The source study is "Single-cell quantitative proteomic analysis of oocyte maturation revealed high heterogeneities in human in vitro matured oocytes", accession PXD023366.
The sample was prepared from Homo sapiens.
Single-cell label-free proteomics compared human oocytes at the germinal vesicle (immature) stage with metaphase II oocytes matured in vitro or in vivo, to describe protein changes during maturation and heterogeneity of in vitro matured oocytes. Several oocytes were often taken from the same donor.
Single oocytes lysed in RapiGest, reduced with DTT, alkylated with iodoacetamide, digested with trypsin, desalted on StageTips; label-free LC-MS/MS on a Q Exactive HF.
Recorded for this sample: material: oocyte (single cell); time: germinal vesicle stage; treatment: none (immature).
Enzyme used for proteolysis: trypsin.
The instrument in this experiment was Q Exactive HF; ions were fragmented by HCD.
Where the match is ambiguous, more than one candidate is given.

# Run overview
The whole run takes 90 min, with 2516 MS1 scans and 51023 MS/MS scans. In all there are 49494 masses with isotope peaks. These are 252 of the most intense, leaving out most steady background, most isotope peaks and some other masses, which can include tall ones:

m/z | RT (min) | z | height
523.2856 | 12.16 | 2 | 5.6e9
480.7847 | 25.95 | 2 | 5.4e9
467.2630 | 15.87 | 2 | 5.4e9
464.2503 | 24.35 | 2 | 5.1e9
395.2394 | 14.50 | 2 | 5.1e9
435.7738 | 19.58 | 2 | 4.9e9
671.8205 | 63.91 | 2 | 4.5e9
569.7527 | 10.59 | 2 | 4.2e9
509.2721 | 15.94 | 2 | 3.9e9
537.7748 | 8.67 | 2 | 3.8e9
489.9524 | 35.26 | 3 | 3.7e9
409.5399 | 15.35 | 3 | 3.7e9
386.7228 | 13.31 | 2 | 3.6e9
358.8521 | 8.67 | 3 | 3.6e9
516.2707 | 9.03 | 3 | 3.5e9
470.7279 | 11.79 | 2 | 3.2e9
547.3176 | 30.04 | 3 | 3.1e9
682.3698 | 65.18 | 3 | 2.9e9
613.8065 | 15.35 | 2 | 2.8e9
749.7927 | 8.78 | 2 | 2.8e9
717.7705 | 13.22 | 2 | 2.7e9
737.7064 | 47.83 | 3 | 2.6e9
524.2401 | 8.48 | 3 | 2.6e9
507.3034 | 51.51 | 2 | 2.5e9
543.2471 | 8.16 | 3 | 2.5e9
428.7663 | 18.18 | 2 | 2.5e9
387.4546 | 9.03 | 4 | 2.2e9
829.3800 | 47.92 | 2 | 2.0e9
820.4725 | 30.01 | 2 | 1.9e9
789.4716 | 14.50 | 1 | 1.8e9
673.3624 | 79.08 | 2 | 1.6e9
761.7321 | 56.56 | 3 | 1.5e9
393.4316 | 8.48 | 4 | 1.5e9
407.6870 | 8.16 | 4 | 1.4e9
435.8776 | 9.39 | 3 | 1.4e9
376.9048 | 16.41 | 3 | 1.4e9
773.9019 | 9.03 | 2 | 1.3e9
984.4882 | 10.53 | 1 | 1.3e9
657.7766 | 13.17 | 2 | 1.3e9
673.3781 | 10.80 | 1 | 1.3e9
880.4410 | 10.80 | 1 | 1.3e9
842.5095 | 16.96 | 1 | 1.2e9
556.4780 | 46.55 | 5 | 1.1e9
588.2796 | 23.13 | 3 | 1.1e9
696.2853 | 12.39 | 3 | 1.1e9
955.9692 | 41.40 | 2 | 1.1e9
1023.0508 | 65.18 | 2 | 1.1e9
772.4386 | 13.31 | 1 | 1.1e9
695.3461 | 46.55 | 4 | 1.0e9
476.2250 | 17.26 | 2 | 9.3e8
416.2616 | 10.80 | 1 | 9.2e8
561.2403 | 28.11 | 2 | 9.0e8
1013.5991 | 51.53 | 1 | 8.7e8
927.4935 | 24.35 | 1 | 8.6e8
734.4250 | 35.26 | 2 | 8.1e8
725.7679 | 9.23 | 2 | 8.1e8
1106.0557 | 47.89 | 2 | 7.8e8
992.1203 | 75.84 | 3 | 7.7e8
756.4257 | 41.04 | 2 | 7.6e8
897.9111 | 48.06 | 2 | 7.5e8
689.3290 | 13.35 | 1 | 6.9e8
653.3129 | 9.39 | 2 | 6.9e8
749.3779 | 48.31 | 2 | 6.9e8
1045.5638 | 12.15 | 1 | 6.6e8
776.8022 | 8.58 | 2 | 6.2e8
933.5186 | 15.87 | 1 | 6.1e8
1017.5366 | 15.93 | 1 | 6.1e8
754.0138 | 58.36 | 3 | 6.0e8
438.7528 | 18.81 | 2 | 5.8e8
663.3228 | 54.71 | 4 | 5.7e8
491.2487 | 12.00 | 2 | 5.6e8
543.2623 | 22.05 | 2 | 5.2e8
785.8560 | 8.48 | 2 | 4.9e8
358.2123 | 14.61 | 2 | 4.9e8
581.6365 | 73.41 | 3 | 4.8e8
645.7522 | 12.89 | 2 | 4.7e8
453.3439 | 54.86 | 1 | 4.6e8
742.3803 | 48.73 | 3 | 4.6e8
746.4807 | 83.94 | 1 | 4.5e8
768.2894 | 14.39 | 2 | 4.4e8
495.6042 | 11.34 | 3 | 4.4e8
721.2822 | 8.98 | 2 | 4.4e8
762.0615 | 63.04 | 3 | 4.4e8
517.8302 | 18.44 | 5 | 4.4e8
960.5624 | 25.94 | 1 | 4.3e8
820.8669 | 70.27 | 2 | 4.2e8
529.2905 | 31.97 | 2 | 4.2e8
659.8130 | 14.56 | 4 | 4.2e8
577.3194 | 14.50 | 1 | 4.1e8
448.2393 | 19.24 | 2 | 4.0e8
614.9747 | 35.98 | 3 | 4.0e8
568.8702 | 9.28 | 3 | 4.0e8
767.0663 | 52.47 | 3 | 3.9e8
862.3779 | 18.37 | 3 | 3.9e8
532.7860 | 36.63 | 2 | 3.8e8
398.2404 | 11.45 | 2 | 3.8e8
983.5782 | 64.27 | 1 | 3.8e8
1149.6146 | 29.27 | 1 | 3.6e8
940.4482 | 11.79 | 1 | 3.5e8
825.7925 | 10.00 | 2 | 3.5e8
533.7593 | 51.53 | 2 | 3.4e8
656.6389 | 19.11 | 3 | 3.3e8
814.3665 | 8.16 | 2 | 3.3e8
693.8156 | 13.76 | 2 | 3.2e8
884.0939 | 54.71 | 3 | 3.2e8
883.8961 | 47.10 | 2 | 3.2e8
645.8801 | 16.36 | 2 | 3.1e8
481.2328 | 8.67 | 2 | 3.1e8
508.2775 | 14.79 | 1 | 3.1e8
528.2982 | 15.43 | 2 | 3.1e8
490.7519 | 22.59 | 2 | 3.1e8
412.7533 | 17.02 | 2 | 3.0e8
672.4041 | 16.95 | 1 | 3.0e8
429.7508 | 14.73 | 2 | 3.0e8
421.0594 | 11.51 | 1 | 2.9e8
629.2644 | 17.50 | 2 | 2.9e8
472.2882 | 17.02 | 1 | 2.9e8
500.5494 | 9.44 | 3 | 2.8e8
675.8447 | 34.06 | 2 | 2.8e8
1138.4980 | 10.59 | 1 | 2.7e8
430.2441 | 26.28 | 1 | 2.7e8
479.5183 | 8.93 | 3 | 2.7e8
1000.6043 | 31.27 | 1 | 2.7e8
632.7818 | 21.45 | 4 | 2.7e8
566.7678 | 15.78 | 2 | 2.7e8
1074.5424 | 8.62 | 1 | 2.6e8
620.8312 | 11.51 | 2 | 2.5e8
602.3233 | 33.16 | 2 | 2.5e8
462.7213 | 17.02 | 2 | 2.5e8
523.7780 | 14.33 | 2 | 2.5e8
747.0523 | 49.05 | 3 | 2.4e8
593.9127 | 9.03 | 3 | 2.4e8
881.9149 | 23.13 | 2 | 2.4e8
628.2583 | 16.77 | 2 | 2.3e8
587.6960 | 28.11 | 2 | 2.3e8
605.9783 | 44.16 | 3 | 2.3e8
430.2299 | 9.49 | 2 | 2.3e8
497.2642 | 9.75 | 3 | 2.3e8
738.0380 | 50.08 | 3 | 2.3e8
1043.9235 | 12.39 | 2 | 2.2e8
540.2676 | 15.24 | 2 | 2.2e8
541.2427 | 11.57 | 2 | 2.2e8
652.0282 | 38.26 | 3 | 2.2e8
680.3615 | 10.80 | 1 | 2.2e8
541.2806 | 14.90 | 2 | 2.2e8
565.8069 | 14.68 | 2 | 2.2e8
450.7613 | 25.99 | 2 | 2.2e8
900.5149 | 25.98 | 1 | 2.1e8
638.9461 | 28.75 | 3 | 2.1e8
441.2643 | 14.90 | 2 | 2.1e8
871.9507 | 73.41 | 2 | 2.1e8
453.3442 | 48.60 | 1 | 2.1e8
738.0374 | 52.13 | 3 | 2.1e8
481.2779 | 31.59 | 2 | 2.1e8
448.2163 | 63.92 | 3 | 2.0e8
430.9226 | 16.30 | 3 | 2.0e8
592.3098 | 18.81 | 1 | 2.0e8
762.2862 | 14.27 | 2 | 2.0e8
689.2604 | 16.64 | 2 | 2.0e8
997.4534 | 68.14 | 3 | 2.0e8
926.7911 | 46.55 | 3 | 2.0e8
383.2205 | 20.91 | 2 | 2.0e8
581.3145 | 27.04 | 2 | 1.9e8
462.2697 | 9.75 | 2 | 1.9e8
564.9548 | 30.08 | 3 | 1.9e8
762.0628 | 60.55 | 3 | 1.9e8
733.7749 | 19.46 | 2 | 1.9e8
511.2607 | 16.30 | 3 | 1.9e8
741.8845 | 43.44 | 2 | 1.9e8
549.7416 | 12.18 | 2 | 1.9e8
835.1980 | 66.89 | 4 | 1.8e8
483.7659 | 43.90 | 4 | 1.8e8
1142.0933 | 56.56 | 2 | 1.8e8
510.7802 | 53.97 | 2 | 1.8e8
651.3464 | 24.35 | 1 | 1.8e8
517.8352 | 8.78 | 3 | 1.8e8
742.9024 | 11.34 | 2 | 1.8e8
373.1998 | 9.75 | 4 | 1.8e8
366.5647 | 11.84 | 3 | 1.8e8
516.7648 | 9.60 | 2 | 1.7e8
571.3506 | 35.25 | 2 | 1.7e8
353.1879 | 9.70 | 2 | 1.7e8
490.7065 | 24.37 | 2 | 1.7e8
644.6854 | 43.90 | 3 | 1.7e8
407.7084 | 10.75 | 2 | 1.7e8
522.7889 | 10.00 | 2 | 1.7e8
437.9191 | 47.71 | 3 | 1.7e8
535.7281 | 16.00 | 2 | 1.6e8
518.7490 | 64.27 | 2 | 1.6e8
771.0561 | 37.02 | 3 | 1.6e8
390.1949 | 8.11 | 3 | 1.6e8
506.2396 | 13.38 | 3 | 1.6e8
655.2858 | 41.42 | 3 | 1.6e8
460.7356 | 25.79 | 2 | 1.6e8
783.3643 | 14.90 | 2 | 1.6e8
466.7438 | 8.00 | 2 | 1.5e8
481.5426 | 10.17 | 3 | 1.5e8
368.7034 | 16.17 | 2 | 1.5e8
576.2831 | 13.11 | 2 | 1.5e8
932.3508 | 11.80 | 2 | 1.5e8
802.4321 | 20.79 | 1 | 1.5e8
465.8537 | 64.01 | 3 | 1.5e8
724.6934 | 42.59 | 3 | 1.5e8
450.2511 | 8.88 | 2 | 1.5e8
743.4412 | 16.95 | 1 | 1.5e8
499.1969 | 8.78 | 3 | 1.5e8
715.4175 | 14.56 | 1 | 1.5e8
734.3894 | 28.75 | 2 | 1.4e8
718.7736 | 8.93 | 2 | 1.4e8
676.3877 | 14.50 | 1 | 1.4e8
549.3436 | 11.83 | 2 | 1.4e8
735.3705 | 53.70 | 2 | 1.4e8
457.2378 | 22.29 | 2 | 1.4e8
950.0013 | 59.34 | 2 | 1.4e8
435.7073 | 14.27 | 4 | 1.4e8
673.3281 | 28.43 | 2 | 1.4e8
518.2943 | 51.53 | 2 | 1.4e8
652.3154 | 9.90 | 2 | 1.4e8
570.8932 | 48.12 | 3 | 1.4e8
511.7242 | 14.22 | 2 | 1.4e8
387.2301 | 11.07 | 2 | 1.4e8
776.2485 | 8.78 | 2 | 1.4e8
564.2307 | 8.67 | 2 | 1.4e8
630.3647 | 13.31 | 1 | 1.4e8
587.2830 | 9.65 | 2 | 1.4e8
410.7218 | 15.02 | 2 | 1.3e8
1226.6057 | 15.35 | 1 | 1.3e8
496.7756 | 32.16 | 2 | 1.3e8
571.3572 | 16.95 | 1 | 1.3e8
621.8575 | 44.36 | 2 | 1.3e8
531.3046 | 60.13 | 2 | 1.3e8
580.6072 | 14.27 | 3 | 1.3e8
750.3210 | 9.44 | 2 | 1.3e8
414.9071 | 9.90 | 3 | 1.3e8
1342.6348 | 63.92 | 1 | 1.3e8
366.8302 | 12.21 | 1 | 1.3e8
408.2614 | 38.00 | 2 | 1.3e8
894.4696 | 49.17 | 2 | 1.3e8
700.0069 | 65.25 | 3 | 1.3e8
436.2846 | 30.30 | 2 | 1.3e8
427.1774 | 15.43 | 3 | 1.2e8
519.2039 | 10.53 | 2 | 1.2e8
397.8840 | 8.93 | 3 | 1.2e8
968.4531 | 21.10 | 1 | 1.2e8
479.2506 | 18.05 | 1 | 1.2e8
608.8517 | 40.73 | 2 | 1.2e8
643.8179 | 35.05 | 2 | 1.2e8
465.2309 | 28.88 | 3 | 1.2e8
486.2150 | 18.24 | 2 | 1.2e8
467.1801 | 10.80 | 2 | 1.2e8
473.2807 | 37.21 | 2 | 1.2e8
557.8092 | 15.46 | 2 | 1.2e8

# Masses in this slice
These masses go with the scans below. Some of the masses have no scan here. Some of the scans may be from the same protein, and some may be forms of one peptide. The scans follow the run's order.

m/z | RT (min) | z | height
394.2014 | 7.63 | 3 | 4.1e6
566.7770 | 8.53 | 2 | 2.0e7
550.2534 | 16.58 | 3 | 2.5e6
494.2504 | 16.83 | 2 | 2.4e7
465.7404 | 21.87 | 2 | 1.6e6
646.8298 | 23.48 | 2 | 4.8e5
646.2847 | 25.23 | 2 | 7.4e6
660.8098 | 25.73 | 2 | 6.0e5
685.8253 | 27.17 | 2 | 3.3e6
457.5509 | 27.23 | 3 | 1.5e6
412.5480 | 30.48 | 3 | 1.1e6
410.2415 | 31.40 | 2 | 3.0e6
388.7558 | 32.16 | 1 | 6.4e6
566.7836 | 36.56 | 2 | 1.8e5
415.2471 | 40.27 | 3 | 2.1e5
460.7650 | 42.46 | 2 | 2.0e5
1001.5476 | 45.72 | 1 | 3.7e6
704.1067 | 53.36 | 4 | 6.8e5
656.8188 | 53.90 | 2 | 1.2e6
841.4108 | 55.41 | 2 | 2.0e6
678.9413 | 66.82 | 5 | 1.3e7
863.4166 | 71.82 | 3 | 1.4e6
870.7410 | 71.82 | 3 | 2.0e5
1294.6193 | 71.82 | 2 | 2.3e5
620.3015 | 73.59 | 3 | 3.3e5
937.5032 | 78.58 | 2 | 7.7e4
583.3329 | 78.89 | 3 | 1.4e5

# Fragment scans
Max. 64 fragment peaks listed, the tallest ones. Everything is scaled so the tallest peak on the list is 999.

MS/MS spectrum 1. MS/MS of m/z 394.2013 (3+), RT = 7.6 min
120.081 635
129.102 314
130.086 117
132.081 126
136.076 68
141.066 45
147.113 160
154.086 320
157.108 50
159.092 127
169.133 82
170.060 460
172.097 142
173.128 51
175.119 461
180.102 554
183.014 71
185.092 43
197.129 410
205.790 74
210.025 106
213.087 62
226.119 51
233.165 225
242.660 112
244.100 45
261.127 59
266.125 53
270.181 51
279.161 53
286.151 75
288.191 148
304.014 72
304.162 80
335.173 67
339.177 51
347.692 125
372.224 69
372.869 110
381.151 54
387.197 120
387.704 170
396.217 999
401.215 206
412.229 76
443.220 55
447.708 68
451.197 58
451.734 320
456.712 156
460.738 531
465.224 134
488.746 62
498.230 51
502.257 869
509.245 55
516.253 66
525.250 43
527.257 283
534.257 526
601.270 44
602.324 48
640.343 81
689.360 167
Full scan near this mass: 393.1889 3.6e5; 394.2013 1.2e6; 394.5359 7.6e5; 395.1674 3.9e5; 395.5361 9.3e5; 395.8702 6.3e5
Assignment: LM(ox)EPHRPER
Chance of being right: 99%
Fragment matches: y1 = 175.119, y2 = 304.162, y3 = 401.215, y4^2 = 279.161, y5^2 = 347.692, y6^2 = 396.217, y7^2 = 460.738, y8^2 = 534.257, b2 = 261.127, y1-18 = 157.108, y2-18 = 286.151, y5-17^2 = 339.177, y6-17^2 = 387.704, y7-18^2 = 451.734, y8-64^2 = 502.257, y8-18^2 = 525.250, b2-64 = 197.129, p-64^3 = 372.869

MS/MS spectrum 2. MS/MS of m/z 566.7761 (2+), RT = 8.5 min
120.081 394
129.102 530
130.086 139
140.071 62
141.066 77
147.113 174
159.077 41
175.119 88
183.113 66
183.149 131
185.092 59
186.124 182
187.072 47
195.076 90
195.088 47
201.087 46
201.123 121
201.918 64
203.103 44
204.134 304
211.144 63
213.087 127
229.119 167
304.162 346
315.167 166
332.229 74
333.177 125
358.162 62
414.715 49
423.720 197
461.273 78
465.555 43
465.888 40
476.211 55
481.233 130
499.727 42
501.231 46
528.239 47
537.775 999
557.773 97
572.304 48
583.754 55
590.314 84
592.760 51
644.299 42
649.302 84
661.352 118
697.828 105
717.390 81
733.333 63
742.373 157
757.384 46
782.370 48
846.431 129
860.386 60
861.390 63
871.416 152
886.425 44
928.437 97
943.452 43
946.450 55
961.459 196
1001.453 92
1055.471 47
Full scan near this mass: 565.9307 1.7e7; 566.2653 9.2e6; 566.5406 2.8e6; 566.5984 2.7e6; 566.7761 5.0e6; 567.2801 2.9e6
Assignment: KDREDSPER selected as M+1
Chance of being right: 45%
Fragment matches: y1 = 175.119, y2 = 304.162, b5 = 644.299

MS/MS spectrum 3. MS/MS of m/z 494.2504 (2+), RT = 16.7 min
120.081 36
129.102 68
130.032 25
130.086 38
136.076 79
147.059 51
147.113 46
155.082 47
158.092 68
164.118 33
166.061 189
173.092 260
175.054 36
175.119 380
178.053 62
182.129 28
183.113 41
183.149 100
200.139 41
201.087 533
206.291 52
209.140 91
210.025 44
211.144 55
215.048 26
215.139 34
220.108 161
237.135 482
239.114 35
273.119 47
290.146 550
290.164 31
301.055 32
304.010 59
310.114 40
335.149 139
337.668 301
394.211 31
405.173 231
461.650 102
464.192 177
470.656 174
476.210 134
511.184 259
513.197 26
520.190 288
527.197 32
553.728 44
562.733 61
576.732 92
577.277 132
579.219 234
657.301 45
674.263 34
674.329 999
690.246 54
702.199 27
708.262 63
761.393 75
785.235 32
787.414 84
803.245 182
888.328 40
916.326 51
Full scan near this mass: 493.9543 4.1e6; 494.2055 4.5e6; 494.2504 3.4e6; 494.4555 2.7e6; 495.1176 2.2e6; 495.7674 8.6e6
Assignment: AEIPIEC(cam)R
Chance of being right: 99%
Fragment matches: y1 = 175.119, y2 = 335.149, y3 = 464.192, y4 = 577.277, y5 = 674.329, y5^2 = 337.668, y6 = 787.414, y6^2 = 394.211, b2 = 201.087, y1-17 = 158.092, y5-17 = 657.301, a2 = 173.092

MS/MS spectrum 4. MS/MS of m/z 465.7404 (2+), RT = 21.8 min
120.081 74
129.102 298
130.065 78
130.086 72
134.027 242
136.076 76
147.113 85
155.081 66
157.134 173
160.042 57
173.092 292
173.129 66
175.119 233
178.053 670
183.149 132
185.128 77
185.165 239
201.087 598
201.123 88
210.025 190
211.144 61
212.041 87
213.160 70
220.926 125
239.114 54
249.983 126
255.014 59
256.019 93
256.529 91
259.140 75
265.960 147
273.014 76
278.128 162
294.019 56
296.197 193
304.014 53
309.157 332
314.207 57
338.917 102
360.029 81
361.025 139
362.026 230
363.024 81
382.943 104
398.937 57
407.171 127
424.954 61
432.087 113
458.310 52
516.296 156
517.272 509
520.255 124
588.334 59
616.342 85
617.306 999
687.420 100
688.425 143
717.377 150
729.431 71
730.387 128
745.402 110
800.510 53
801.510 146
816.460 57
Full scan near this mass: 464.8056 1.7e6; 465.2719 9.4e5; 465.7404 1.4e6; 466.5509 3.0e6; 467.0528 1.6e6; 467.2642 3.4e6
Relative to scan 3, this peptide measures about 57.02 Da lighter. Recurring here: that scan's b2 and y1. Shifted by that mass, divided by the ion's charge: that scan's y2 to 278.128, y3 to 407.171, y4 to 520.255, y5 to 617.306, y5^2 to 309.157.
Assignment: AEIPIECR
Chance of being right: 99%
Fragment matches: y1 = 175.119, y2 = 278.128, y3 = 407.171, y4 = 520.255, y5 = 617.306, y5^2 = 309.157, y6 = 730.387, b2 = 201.087, a2 = 173.092

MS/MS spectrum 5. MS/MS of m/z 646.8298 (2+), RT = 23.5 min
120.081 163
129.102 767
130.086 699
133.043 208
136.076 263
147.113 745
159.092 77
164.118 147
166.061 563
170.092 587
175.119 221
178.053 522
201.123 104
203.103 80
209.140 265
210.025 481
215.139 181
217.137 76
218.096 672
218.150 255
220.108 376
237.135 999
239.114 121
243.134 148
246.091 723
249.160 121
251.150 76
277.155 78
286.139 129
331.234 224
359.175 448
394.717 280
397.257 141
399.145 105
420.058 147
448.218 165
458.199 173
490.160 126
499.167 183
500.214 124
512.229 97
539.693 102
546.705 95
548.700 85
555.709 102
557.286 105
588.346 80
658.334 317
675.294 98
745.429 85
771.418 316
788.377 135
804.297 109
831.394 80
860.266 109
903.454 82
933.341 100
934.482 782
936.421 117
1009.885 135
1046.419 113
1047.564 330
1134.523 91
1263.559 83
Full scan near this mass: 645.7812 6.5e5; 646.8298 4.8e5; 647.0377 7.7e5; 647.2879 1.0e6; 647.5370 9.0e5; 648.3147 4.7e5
Assignment: NMIYITC(cam)HLK
Chance of being right: 99%
Fragment matches: y1 = 147.113, y3 = 397.257, y4 = 557.286, y5 = 658.334, y6 = 771.418, y7 = 934.482, y8 = 1047.564, b2 = 246.091, b3 = 359.175, y1-18 = 129.102, y1-17 = 130.086, a2 = 218.096, TC(cam)H internal = 399.145, ITC(cam)H internal = 512.229, imm(C(cam)) = 133.043, imm(Y) = 136.076

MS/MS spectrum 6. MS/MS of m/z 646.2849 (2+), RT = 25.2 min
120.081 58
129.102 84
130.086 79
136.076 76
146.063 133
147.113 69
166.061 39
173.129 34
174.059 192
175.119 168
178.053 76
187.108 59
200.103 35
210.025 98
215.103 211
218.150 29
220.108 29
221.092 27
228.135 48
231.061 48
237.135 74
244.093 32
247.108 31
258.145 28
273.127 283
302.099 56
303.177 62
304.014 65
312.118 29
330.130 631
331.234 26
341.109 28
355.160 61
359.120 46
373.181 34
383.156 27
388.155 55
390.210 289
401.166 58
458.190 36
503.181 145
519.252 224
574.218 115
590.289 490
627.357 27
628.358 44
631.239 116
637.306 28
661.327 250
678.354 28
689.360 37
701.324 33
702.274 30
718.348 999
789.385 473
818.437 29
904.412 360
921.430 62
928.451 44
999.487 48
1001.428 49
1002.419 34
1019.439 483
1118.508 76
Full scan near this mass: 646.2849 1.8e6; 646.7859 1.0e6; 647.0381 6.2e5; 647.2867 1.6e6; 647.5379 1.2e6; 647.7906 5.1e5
Assignment: (ac)-MVDDAGAAESQR
Chance of being right: 99%
Fragment matches: y1 = 175.119, y2 = 303.177, y3 = 390.210, y4 = 519.252, y5 = 590.289, y6 = 661.327, y7 = 718.348, y8 = 789.385, y9 = 904.412, y10 = 1019.439, y11 = 1118.508, b1 = 174.059, b2 = 273.127, b3 = 388.155, b4 = 503.181, b5 = 574.218, b6 = 631.239, b7 = 702.274, y3-17 = 373.181, y7-17 = 701.324, y10-18 = 1001.428, y10-17 = 1002.419, a1 = 146.063, VD-28 internal = 187.108, AGA internal = 200.103, VD internal = 215.103, DD internal = 231.061, DAG internal = 244.093, DDA internal = 302.099, VDD internal = 330.130, DDAG internal = 359.120, VDDA internal = 401.166

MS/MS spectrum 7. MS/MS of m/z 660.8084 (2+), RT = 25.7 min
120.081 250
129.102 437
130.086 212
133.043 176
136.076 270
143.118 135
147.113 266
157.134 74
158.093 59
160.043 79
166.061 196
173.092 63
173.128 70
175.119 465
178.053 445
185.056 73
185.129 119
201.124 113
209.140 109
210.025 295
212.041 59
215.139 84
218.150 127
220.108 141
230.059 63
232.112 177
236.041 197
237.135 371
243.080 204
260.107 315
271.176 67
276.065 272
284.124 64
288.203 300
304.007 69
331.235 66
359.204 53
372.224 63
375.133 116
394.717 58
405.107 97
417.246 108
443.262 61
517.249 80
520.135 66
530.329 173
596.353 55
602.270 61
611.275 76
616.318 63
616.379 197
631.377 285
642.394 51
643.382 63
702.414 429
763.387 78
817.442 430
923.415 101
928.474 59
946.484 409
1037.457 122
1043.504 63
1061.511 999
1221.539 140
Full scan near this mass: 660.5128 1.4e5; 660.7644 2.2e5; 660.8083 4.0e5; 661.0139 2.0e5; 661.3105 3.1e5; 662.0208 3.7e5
Assignment: VC(cam)DEDATLELR
Chance of being right: 99%
Fragment matches: y1 = 175.119, y2 = 288.203, y3 = 417.246, y4 = 530.329, y5 = 631.377, y6 = 702.414, y7 = 817.442, y8 = 946.484, y9 = 1061.511, y10 = 1221.539, y10^2 = 611.275, b2 = 260.107, b3 = 375.133, y1-17 = 158.093, y2-17 = 271.176, y8-18 = 928.474, y9-18 = 1043.504, y10-18^2 = 602.270, a2 = 232.112, AT internal = 173.092, TL internal = 215.139, C(cam)D internal = 276.065, C(cam)DE internal = 405.107, C(cam)DED internal = 520.135, imm(C(cam)) = 133.043

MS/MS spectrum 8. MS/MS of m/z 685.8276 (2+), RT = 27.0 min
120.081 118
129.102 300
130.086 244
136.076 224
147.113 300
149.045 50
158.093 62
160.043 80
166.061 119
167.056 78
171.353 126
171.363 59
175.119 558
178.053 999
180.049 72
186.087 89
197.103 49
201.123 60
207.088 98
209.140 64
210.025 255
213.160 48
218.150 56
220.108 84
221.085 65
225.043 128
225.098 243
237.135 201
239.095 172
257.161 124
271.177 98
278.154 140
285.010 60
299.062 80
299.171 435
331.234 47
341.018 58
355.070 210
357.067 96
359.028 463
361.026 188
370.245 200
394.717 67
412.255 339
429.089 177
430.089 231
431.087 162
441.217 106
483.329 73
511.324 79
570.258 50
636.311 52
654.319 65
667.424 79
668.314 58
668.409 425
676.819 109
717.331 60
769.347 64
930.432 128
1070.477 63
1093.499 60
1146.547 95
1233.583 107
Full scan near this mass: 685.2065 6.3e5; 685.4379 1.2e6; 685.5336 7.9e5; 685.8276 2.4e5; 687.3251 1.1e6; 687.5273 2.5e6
Assignment: HSTQSLFEYMK
Chance of being right: 99%
Fragment matches: y1 = 147.113, y2 = 278.154, y3 = 441.217, y4 = 570.258, y5 = 717.331, y9 = 1146.547, y10 = 1233.583, b2 = 225.098, b6 = 654.319, b8 = 930.432, b9 = 1093.499, y1-18 = 129.102, y1-17 = 130.086, b2-18 = 207.088, b6-18 = 636.311, a2 = 197.103, p-18^2 = 676.819, imm(F) = 120.081, imm(Y) = 136.076

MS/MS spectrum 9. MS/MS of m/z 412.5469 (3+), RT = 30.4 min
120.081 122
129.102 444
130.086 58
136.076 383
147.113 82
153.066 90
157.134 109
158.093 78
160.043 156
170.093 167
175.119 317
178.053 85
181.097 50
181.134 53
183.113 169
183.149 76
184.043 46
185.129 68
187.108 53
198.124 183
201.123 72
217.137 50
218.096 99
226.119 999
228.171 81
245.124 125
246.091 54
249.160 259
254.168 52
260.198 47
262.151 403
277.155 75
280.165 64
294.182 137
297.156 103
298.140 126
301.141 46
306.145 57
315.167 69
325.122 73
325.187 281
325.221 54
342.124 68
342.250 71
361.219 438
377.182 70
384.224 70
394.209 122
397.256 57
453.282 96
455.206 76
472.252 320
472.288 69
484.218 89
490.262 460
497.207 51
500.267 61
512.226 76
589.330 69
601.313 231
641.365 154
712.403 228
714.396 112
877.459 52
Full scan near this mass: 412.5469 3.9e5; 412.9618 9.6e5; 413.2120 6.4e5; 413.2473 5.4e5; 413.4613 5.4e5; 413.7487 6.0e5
Compared with scan 5, the neutral mass is about 57.03 Da lighter. Recurring here: that scan's b2, y1 and y3. Shifted by that mass: that scan's y4 to 500.267, y5 to 601.313, y6 to 714.396, y7 to 877.459.
Assignment: NMIYITCHLK
Chance of being right: 90%
Fragment matches: y1 = 147.113, y2 = 260.198, y3 = 397.256, y4 = 500.267, y5 = 601.313, y6 = 714.396, y7 = 877.459, b2 = 246.091, y1-18 = 129.102, y1-17 = 130.086, a2 = 218.096, imm(Y) = 136.076

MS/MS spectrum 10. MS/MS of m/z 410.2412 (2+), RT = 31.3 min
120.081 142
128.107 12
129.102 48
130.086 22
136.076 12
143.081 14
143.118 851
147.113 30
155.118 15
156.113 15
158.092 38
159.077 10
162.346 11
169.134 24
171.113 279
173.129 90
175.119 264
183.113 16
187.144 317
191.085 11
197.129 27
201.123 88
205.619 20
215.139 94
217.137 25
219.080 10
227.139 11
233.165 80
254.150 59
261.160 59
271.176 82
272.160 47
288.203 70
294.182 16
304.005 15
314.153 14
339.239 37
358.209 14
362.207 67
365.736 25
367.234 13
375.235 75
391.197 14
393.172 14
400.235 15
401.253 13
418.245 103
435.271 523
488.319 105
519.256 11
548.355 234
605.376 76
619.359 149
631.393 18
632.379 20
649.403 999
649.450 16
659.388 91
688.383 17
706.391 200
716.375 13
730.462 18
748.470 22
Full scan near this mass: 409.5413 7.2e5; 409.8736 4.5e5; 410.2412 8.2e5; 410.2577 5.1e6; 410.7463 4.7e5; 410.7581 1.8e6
Assignment: LSMLSIR
Chance of being right: 99%
Fragment matches: y1 = 175.119, y2 = 288.203, y3 = 375.235, y4 = 488.319, y5 = 619.359, y6 = 706.391, b2 = 201.123, y1-17 = 158.092, y2-17 = 271.176, y3-17 = 358.209, y6-18 = 688.383, b2-18 = 183.113, b3-18 = 314.153, a2 = 173.129

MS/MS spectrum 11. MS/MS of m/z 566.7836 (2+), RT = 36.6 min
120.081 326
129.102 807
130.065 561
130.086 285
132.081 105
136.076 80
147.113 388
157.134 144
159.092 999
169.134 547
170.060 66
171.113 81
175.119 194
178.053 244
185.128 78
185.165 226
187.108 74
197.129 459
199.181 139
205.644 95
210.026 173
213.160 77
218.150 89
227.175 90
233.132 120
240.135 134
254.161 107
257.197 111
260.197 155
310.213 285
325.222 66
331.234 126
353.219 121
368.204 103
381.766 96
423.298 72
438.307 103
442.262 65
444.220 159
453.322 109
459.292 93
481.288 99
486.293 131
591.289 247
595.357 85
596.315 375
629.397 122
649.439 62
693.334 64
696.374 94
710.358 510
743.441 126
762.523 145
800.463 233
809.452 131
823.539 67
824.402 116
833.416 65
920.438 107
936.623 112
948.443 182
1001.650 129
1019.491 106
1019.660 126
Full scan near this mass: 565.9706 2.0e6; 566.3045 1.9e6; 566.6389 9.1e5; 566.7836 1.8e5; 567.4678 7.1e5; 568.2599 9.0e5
Assignment: LADELFGPDR
Chance of being right: 85%
Fragment matches: y1 = 175.119, y4 = 444.220, y5 = 591.289, y7 = 833.416, y8 = 948.443, b2 = 185.128, a2 = 157.134, imm(F) = 120.081

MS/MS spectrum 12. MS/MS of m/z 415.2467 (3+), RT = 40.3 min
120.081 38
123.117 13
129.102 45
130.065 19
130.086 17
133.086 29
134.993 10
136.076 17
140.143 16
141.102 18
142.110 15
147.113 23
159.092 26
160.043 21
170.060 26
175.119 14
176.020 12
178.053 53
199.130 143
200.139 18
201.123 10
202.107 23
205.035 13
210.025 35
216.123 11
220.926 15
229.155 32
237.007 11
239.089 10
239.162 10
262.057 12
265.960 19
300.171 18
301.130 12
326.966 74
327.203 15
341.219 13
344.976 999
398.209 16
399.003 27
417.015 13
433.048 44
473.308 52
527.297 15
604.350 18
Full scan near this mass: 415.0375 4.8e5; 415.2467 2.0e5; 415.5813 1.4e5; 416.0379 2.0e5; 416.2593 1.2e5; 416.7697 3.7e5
Assignment: LWNLLMPTKK
Chance of being right: 90%
Fragment matches: y1 = 147.113, y4 = 473.308, y5 = 604.350, b2 = 300.171, b4 = 527.297, y1-18 = 129.102, y1-17 = 130.086, imm(W) = 159.092

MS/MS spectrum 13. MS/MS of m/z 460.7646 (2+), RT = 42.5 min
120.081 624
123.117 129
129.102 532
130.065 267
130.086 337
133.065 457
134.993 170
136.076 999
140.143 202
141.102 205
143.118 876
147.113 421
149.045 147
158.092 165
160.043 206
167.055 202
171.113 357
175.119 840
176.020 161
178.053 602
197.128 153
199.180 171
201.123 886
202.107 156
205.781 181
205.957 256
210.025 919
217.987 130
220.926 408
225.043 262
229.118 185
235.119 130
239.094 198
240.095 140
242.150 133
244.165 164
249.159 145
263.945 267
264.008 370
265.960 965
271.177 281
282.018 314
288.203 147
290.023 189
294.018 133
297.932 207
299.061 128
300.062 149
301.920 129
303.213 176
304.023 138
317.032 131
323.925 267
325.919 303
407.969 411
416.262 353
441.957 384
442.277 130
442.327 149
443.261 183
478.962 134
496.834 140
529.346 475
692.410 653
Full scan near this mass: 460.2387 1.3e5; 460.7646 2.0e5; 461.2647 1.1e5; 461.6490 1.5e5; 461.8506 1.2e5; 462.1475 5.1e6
Assignment: DLYLQLR
Chance of being right: 99%
Fragment matches: y1 = 175.119, y2 = 288.203, y3 = 416.262, y4 = 529.346, y5 = 692.410, b2 = 229.118, y1-17 = 158.092, y2-17 = 271.177, a2 = 201.123, imm(Y) = 136.076

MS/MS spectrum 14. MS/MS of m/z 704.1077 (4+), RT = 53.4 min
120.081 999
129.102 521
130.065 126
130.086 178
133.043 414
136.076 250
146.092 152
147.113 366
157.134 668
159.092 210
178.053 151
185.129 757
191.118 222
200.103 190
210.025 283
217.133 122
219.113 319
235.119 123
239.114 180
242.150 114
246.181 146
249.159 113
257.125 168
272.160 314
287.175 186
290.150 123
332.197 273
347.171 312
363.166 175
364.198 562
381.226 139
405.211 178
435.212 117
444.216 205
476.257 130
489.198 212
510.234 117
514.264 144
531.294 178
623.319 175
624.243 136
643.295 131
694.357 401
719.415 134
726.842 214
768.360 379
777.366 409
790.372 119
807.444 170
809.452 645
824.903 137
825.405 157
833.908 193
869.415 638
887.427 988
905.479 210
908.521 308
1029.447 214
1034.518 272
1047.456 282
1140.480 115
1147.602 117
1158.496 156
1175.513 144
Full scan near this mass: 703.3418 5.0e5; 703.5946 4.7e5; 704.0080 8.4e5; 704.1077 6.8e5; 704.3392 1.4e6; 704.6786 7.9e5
Assignment: KPFPINHGETSDETLLEDAIEVCKK
Chance of being right: 90%
Fragment matches: y1 = 147.113, y6 = 719.415, y8 = 905.479, y9 = 1034.518, y10 = 1147.602, b13^2 = 726.842, b14^2 = 777.366, b15^2 = 833.908, y1-18 = 129.102, y1-17 = 130.086, b14-18^2 = 768.360, b15-18^2 = 824.903, imm(F) = 120.081, b15-18^2 M+1 = 825.405

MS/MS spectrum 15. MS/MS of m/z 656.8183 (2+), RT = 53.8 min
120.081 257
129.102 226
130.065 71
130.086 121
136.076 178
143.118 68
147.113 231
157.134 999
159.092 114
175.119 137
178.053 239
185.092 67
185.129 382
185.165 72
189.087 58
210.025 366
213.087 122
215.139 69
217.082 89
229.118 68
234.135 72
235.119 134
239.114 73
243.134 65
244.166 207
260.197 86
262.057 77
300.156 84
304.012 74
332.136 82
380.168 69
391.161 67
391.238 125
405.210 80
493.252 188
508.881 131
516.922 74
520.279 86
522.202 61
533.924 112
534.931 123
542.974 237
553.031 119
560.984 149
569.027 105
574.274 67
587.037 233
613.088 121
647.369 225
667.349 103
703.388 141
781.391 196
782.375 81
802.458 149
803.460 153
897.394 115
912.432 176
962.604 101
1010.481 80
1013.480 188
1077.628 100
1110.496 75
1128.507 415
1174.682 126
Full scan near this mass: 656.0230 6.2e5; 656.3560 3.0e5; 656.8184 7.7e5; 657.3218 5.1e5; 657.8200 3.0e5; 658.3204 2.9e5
Assignment: ALDTMNFEMLK
Chance of being right: 99%
Fragment matches: y1 = 147.113, y2 = 260.197, y3 = 391.238, y4 = 520.279, y5 = 667.349, y6 = 781.391, y7 = 912.432, y8 = 1013.480, y9 = 1128.507, b2 = 185.129, b3 = 300.156, y1-18 = 129.102, y1-17 = 130.086, y9-18 = 1110.496, a2 = 157.134, NFE internal = 391.161, MNFE internal = 522.202, imm(F) = 120.081

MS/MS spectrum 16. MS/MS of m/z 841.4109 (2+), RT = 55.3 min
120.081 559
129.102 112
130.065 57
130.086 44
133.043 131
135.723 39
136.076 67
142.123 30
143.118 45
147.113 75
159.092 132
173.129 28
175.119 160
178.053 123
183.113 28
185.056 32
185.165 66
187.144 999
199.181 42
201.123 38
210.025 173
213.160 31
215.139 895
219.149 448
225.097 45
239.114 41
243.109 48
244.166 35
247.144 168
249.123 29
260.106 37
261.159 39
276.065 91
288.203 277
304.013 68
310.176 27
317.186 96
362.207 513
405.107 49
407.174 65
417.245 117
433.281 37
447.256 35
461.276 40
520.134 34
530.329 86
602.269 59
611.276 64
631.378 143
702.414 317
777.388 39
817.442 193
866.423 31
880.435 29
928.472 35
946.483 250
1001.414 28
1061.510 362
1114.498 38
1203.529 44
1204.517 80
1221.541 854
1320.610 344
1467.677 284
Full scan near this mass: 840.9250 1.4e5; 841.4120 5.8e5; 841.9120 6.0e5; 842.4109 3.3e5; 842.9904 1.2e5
Against scan 7, this peptide measures about 361.20 Da heavier. The peaks in common include that scan's y4, y5, y6, y7, y8, y9, y10 and y10^2.
Assignment: TIFVC(cam)DEDATLELR
Chance of being right: 99%
Fragment matches: y1 = 175.119, y2 = 288.203, y3 = 417.245, y4 = 530.329, y5 = 631.378, y6 = 702.414, y7 = 817.442, y8 = 946.483, y9 = 1061.510, y10 = 1221.541, y10^2 = 611.276, y11 = 1320.610, y12 = 1467.677, b2 = 215.139, b3 = 362.207, b4 = 461.276, y8-18 = 928.472, y10-18 = 1203.529, y10-17 = 1204.517, y10-18^2 = 602.269, a2 = 187.144, a4 = 433.281, FV-28 internal = 219.149, FV internal = 247.144, VC(cam) internal = 260.106, IF internal = 261.159, C(cam)D internal = 276.065, C(cam)DE internal = 405.107, FVC(cam) internal = 407.174, C(cam)DED internal = 520.134, imm(F) = 120.081, imm(C(cam)) = 133.043

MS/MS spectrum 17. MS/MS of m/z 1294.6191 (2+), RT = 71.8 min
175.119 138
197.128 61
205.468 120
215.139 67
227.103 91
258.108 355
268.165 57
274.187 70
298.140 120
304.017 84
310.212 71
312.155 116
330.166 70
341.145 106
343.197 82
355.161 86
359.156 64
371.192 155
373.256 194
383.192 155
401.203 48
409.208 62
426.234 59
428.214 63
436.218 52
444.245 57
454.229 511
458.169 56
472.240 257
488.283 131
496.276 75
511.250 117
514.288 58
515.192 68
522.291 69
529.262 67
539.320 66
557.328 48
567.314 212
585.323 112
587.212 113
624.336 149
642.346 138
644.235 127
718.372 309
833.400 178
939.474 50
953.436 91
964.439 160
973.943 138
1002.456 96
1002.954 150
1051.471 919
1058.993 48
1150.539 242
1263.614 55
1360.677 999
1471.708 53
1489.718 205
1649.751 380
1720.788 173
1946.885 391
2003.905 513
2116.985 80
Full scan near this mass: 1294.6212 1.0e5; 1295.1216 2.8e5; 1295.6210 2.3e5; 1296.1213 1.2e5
Assignment: AADLTLGPEAC(cam)EPLVSMDTEDVVR
Chance of being right: 99%
Fragment matches: y1 = 175.119, y2 = 274.187, y3 = 373.256, y4 = 488.283, y6 = 718.372, y7 = 833.400, y8 = 964.439, y9 = 1051.471, y10 = 1150.539, y11 = 1263.614, y12 = 1360.677, y13 = 1489.718, y14 = 1649.751, y15 = 1720.788, y17 = 1946.885, y17^2 = 973.943, y18 = 2003.905, y18^2 = 1002.456, y19 = 2116.985, y19^2 = 1058.993, b3 = 258.108, b4 = 371.192, b5 = 472.240, b6 = 585.323, b7 = 642.346, b10 = 939.474, y13-18 = 1471.708, b5-18 = 454.229, b6-18 = 567.314, b7-18 = 624.336, a4 = 343.197, a5 = 444.245, a6 = 557.328, LT-18 internal = 197.128, LT internal = 215.139, PE internal = 227.103, LGP internal = 268.165, PEA internal = 298.140, PLV internal = 310.212, DLT-18 internal = 312.155, DLT internal = 330.166, GPEA internal = 355.161, ADLT internal = 401.203, PEAC(cam) internal = 458.169, PEAC(cam)E internal = 587.212, y18^2 M+1 = 1002.954

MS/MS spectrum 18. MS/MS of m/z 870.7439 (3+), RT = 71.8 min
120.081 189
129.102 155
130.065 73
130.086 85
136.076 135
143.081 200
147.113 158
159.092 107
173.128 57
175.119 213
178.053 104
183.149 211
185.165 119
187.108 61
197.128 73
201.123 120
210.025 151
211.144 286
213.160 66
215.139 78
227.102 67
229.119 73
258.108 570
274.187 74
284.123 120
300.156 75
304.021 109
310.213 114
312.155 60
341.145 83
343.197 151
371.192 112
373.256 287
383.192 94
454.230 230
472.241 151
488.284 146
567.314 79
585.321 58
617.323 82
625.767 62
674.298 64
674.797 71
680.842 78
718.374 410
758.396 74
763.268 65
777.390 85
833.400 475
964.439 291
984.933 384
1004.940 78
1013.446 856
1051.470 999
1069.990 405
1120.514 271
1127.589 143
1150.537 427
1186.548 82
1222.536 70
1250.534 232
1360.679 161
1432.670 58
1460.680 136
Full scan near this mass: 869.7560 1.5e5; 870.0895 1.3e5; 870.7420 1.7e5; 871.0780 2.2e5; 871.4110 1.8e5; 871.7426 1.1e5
Against scan 17, the neutral mass is about 21.99 Da heavier. Recurring here: that scan's y3, y4, y6, y7, y8, y9, y10 and y12. Shifted by that mass, divided by the ion's charge: scan 17's y17^2 to 984.933, y18^2 to 1013.446, y19^2 to 1069.990.
Assignment: AADLTLGPEAC(cam)EPLVSMDTEDVVR + a sodium ion in place of a proton (+21.982 Da) (site open)
Chance of being right: 90%
Fragment matches: y1 = 175.119, y2 = 274.187, y3 = 373.256, y4 = 488.284, y5 = 617.323, y6 = 718.374, y7 = 833.400, y8 = 964.439, y9 = 1051.470, y10 = 1150.537, y12 = 1360.679, y12^2 = 680.842, y17^2 = 984.933, y18^2 = 1013.446, y19^2 = 1069.990, y20^2 = 1120.514, b2 = 143.081, b3 = 258.108, b4 = 371.192, b5 = 472.241, b6 = 585.321, b12 = 1250.534, b14 = 1460.680, y18-17^2 = 1004.940, b5-18 = 454.230, b6-18 = 567.314, a4 = 343.197, a12 = 1222.536, a14 = 1432.670, PL-28 internal = 183.149, LV-28 internal = 185.165, VS internal = 187.108, LT-18 internal = 197.128, DL-28 internal = 201.123, PL internal = 211.144, LV internal = 213.160, LT internal = 215.139, EP internal = 227.102, DL internal = 229.119, ADL internal = 300.156, PLV internal = 310.213

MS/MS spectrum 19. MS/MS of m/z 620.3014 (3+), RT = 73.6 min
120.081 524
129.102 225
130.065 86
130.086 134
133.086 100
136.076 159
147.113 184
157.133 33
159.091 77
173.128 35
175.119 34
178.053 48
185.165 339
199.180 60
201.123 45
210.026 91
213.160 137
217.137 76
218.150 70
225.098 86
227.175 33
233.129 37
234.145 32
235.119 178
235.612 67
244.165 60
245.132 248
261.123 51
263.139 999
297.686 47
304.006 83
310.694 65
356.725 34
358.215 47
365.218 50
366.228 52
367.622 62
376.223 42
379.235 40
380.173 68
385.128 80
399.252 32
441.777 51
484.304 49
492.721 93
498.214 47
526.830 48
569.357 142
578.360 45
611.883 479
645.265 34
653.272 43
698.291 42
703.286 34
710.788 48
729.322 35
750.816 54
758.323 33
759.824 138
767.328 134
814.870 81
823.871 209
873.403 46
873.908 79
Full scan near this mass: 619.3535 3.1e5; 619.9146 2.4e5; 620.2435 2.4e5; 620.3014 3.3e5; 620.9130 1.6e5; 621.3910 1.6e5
Assignment: LVILDNYDLASEWAAK with a calcium ion in place of two protons (+37.947 Da) (unlocalised)
Chance of being right: 40%
Fragment matches: y1 = 147.113, y2 = 218.150, y11^2 = 653.272, y12^2 = 710.788, y13^2 = 767.328, y14^2 = 823.871, y15^2 = 873.403, b2 = 213.160, y1-18 = 129.102, y1-17 = 130.086, y2-17 = 201.123, y13-18^2 = 758.323, y14-18^2 = 814.870, a2 = 185.165, imm(Y) = 136.076, imm(W) = 159.091, y15^2 M+1 = 873.908

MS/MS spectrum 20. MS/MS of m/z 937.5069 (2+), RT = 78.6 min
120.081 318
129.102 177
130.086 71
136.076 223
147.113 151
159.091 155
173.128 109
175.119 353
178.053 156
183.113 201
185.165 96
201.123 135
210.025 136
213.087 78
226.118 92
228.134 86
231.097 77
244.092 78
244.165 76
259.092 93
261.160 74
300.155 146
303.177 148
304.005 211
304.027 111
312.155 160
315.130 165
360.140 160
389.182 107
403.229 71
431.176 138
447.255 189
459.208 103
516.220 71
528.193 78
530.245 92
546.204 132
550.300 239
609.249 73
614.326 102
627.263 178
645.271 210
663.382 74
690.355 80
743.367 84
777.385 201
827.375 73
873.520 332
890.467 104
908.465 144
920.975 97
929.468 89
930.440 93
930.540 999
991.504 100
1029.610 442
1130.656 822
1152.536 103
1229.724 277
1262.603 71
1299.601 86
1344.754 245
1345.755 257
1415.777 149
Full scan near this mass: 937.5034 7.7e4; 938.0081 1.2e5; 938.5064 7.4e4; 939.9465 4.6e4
Assignment: VTEEADVTVGPLIFLDR
Chance of being right: 90%
Fragment matches: y1 = 175.119, y3 = 403.229, y4 = 550.300, y5 = 663.382, y7 = 873.520, y8 = 930.540, y9 = 1029.610, y10 = 1130.656, y11 = 1229.724, y12 = 1344.754, y13 = 1415.777, b2 = 201.123, b4 = 459.208, b5 = 530.245, b6 = 645.271, b2-18 = 183.113, b3-18 = 312.155, b6-18 = 627.263, b8-18 = 827.375, a2 = 173.128, TE-18 internal = 213.087, TE internal = 231.097, EE internal = 259.092, IF internal = 261.160, TEE internal = 360.140, TEEA internal = 431.176, imm(F) = 120.081, y12 M+1 = 1345.755

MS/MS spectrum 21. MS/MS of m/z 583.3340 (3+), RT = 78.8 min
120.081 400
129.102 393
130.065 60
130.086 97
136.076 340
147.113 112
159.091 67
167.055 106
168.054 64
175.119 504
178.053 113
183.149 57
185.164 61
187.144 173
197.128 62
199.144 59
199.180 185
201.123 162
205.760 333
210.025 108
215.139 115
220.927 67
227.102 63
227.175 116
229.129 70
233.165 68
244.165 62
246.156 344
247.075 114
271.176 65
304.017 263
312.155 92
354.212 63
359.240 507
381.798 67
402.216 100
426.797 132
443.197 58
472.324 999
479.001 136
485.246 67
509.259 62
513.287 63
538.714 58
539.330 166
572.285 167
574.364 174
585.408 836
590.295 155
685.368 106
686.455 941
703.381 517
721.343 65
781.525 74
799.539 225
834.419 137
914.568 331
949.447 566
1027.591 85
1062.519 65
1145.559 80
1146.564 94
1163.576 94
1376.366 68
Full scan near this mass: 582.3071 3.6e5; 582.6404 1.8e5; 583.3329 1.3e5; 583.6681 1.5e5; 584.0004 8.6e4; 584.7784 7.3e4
Assignment: KAAMTSLMDLTLLLAR
Chance of being right: 99%
Fragment matches: y1 = 175.119, y2 = 246.156, y3 = 359.240, y4 = 472.324, y5 = 585.408, y6 = 686.455, y7 = 799.539, y8 = 914.568, b3 = 271.176, b4 = 402.216, b6 = 590.295, b7 = 703.381, b8 = 834.419, b9 = 949.447, b11 = 1163.576, y2-17 = 229.129, y7-18 = 781.525, y9-18 = 1027.591, b6-18 = 572.285, b7-18 = 685.368, b11-18 = 1145.559, LT-28 internal = 187.144, LT-18 internal = 197.128, LL-28 internal = 199.180, SL internal = 201.123, LT internal = 215.139, LL internal = 227.175, MD internal = 247.075, b11-18 M+1 = 1146.564

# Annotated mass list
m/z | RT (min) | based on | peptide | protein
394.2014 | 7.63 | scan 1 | LM(ox)EPHRPER | PPM1F
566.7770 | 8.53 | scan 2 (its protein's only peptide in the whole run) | KDREDSPER selected as M+1 (only a guess) | CLINT1, if the peptide is right (rests on one peptide)
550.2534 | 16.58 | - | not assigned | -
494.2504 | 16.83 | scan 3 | AEIPIEC(cam)R | ZP3
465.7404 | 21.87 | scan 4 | AEIPIECR | ZP3
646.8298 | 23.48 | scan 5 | NMIYITC(cam)HLK | ZP3 (or a close relative)
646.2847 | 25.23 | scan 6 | (ac)-MVDDAGAAESQR | OOEP
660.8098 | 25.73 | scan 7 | VC(cam)DEDATLELR | GNPDA2
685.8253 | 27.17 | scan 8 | HSTQSLFEYMK | TBCD
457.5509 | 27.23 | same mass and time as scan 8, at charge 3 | HSTQSLFEYMK | TBCD
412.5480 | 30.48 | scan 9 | NMIYITCHLK | ZP3 (or a close relative)
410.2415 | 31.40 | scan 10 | LSMLSIR | SHOC2
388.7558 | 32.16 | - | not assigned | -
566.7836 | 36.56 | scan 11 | LADELFGPDR | OOEP
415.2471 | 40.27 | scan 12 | LWNLLMPTKK | ELMOD2
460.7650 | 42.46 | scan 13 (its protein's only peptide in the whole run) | DLYLQLR | ADAMTS17 (rests on one peptide)
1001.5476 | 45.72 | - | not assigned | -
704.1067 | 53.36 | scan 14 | KPFPINHGETSDETLLEDAIEVCKK | UCHL3
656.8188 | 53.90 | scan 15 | ALDTMNFEMLK | PABPC1L
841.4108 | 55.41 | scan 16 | TIFVC(cam)DEDATLELR | GNPDA2
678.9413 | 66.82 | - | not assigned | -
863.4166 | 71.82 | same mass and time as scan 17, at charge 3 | AADLTLGPEAC(cam)EPLVSMDTEDVVR | ZP3
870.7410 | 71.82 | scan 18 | AADLTLGPEAC(cam)EPLVSMDTEDVVR + a sodium ion in place of a proton (+21.982 Da) (site open) | ZP3
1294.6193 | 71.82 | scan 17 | AADLTLGPEAC(cam)EPLVSMDTEDVVR | ZP3
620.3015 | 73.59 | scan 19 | LVILDNYDLASEWAAK with a calcium ion in place of two protons (+37.947 Da); the site is not settled (only a guess) | GNPDA2, if the peptide is right
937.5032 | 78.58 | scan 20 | VTEEADVTVGPLIFLDR | ZP3
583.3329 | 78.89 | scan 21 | KAAMTSLMDLTLLLAR | TBCD

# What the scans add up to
- Scans 3, 4, 5, 9, 17, 18 and 20: 4 peptides of Zona pellucida sperm-binding protein 3 (ZP3, P21754). These scans cover residues 68-91, 134-141, 276-285 and 354-370 of its 424 residues. 1 of the peptides could also come from a close relative.
- Scans 6 and 11: 2 peptides of Oocyte-expressed protein homolog (OOEP, A6NGQ2). These scans cover residues 1-12 and 58-67 of its 149 residues.
- Scans 7 and 16: 2 peptides of Glucosamine-6-phosphate deaminase 2 (GNPDA2, Q8TDQ7). These scans cover residues 235-248 of its 276 residues. Scan 19 may belong here too.
- Scans 8 and 21: 2 peptides of Tubulin-specific chaperone D (TBCD, Q9BTW9). These scans cover residues 873-888 and 1000-1010 of its 1192 residues.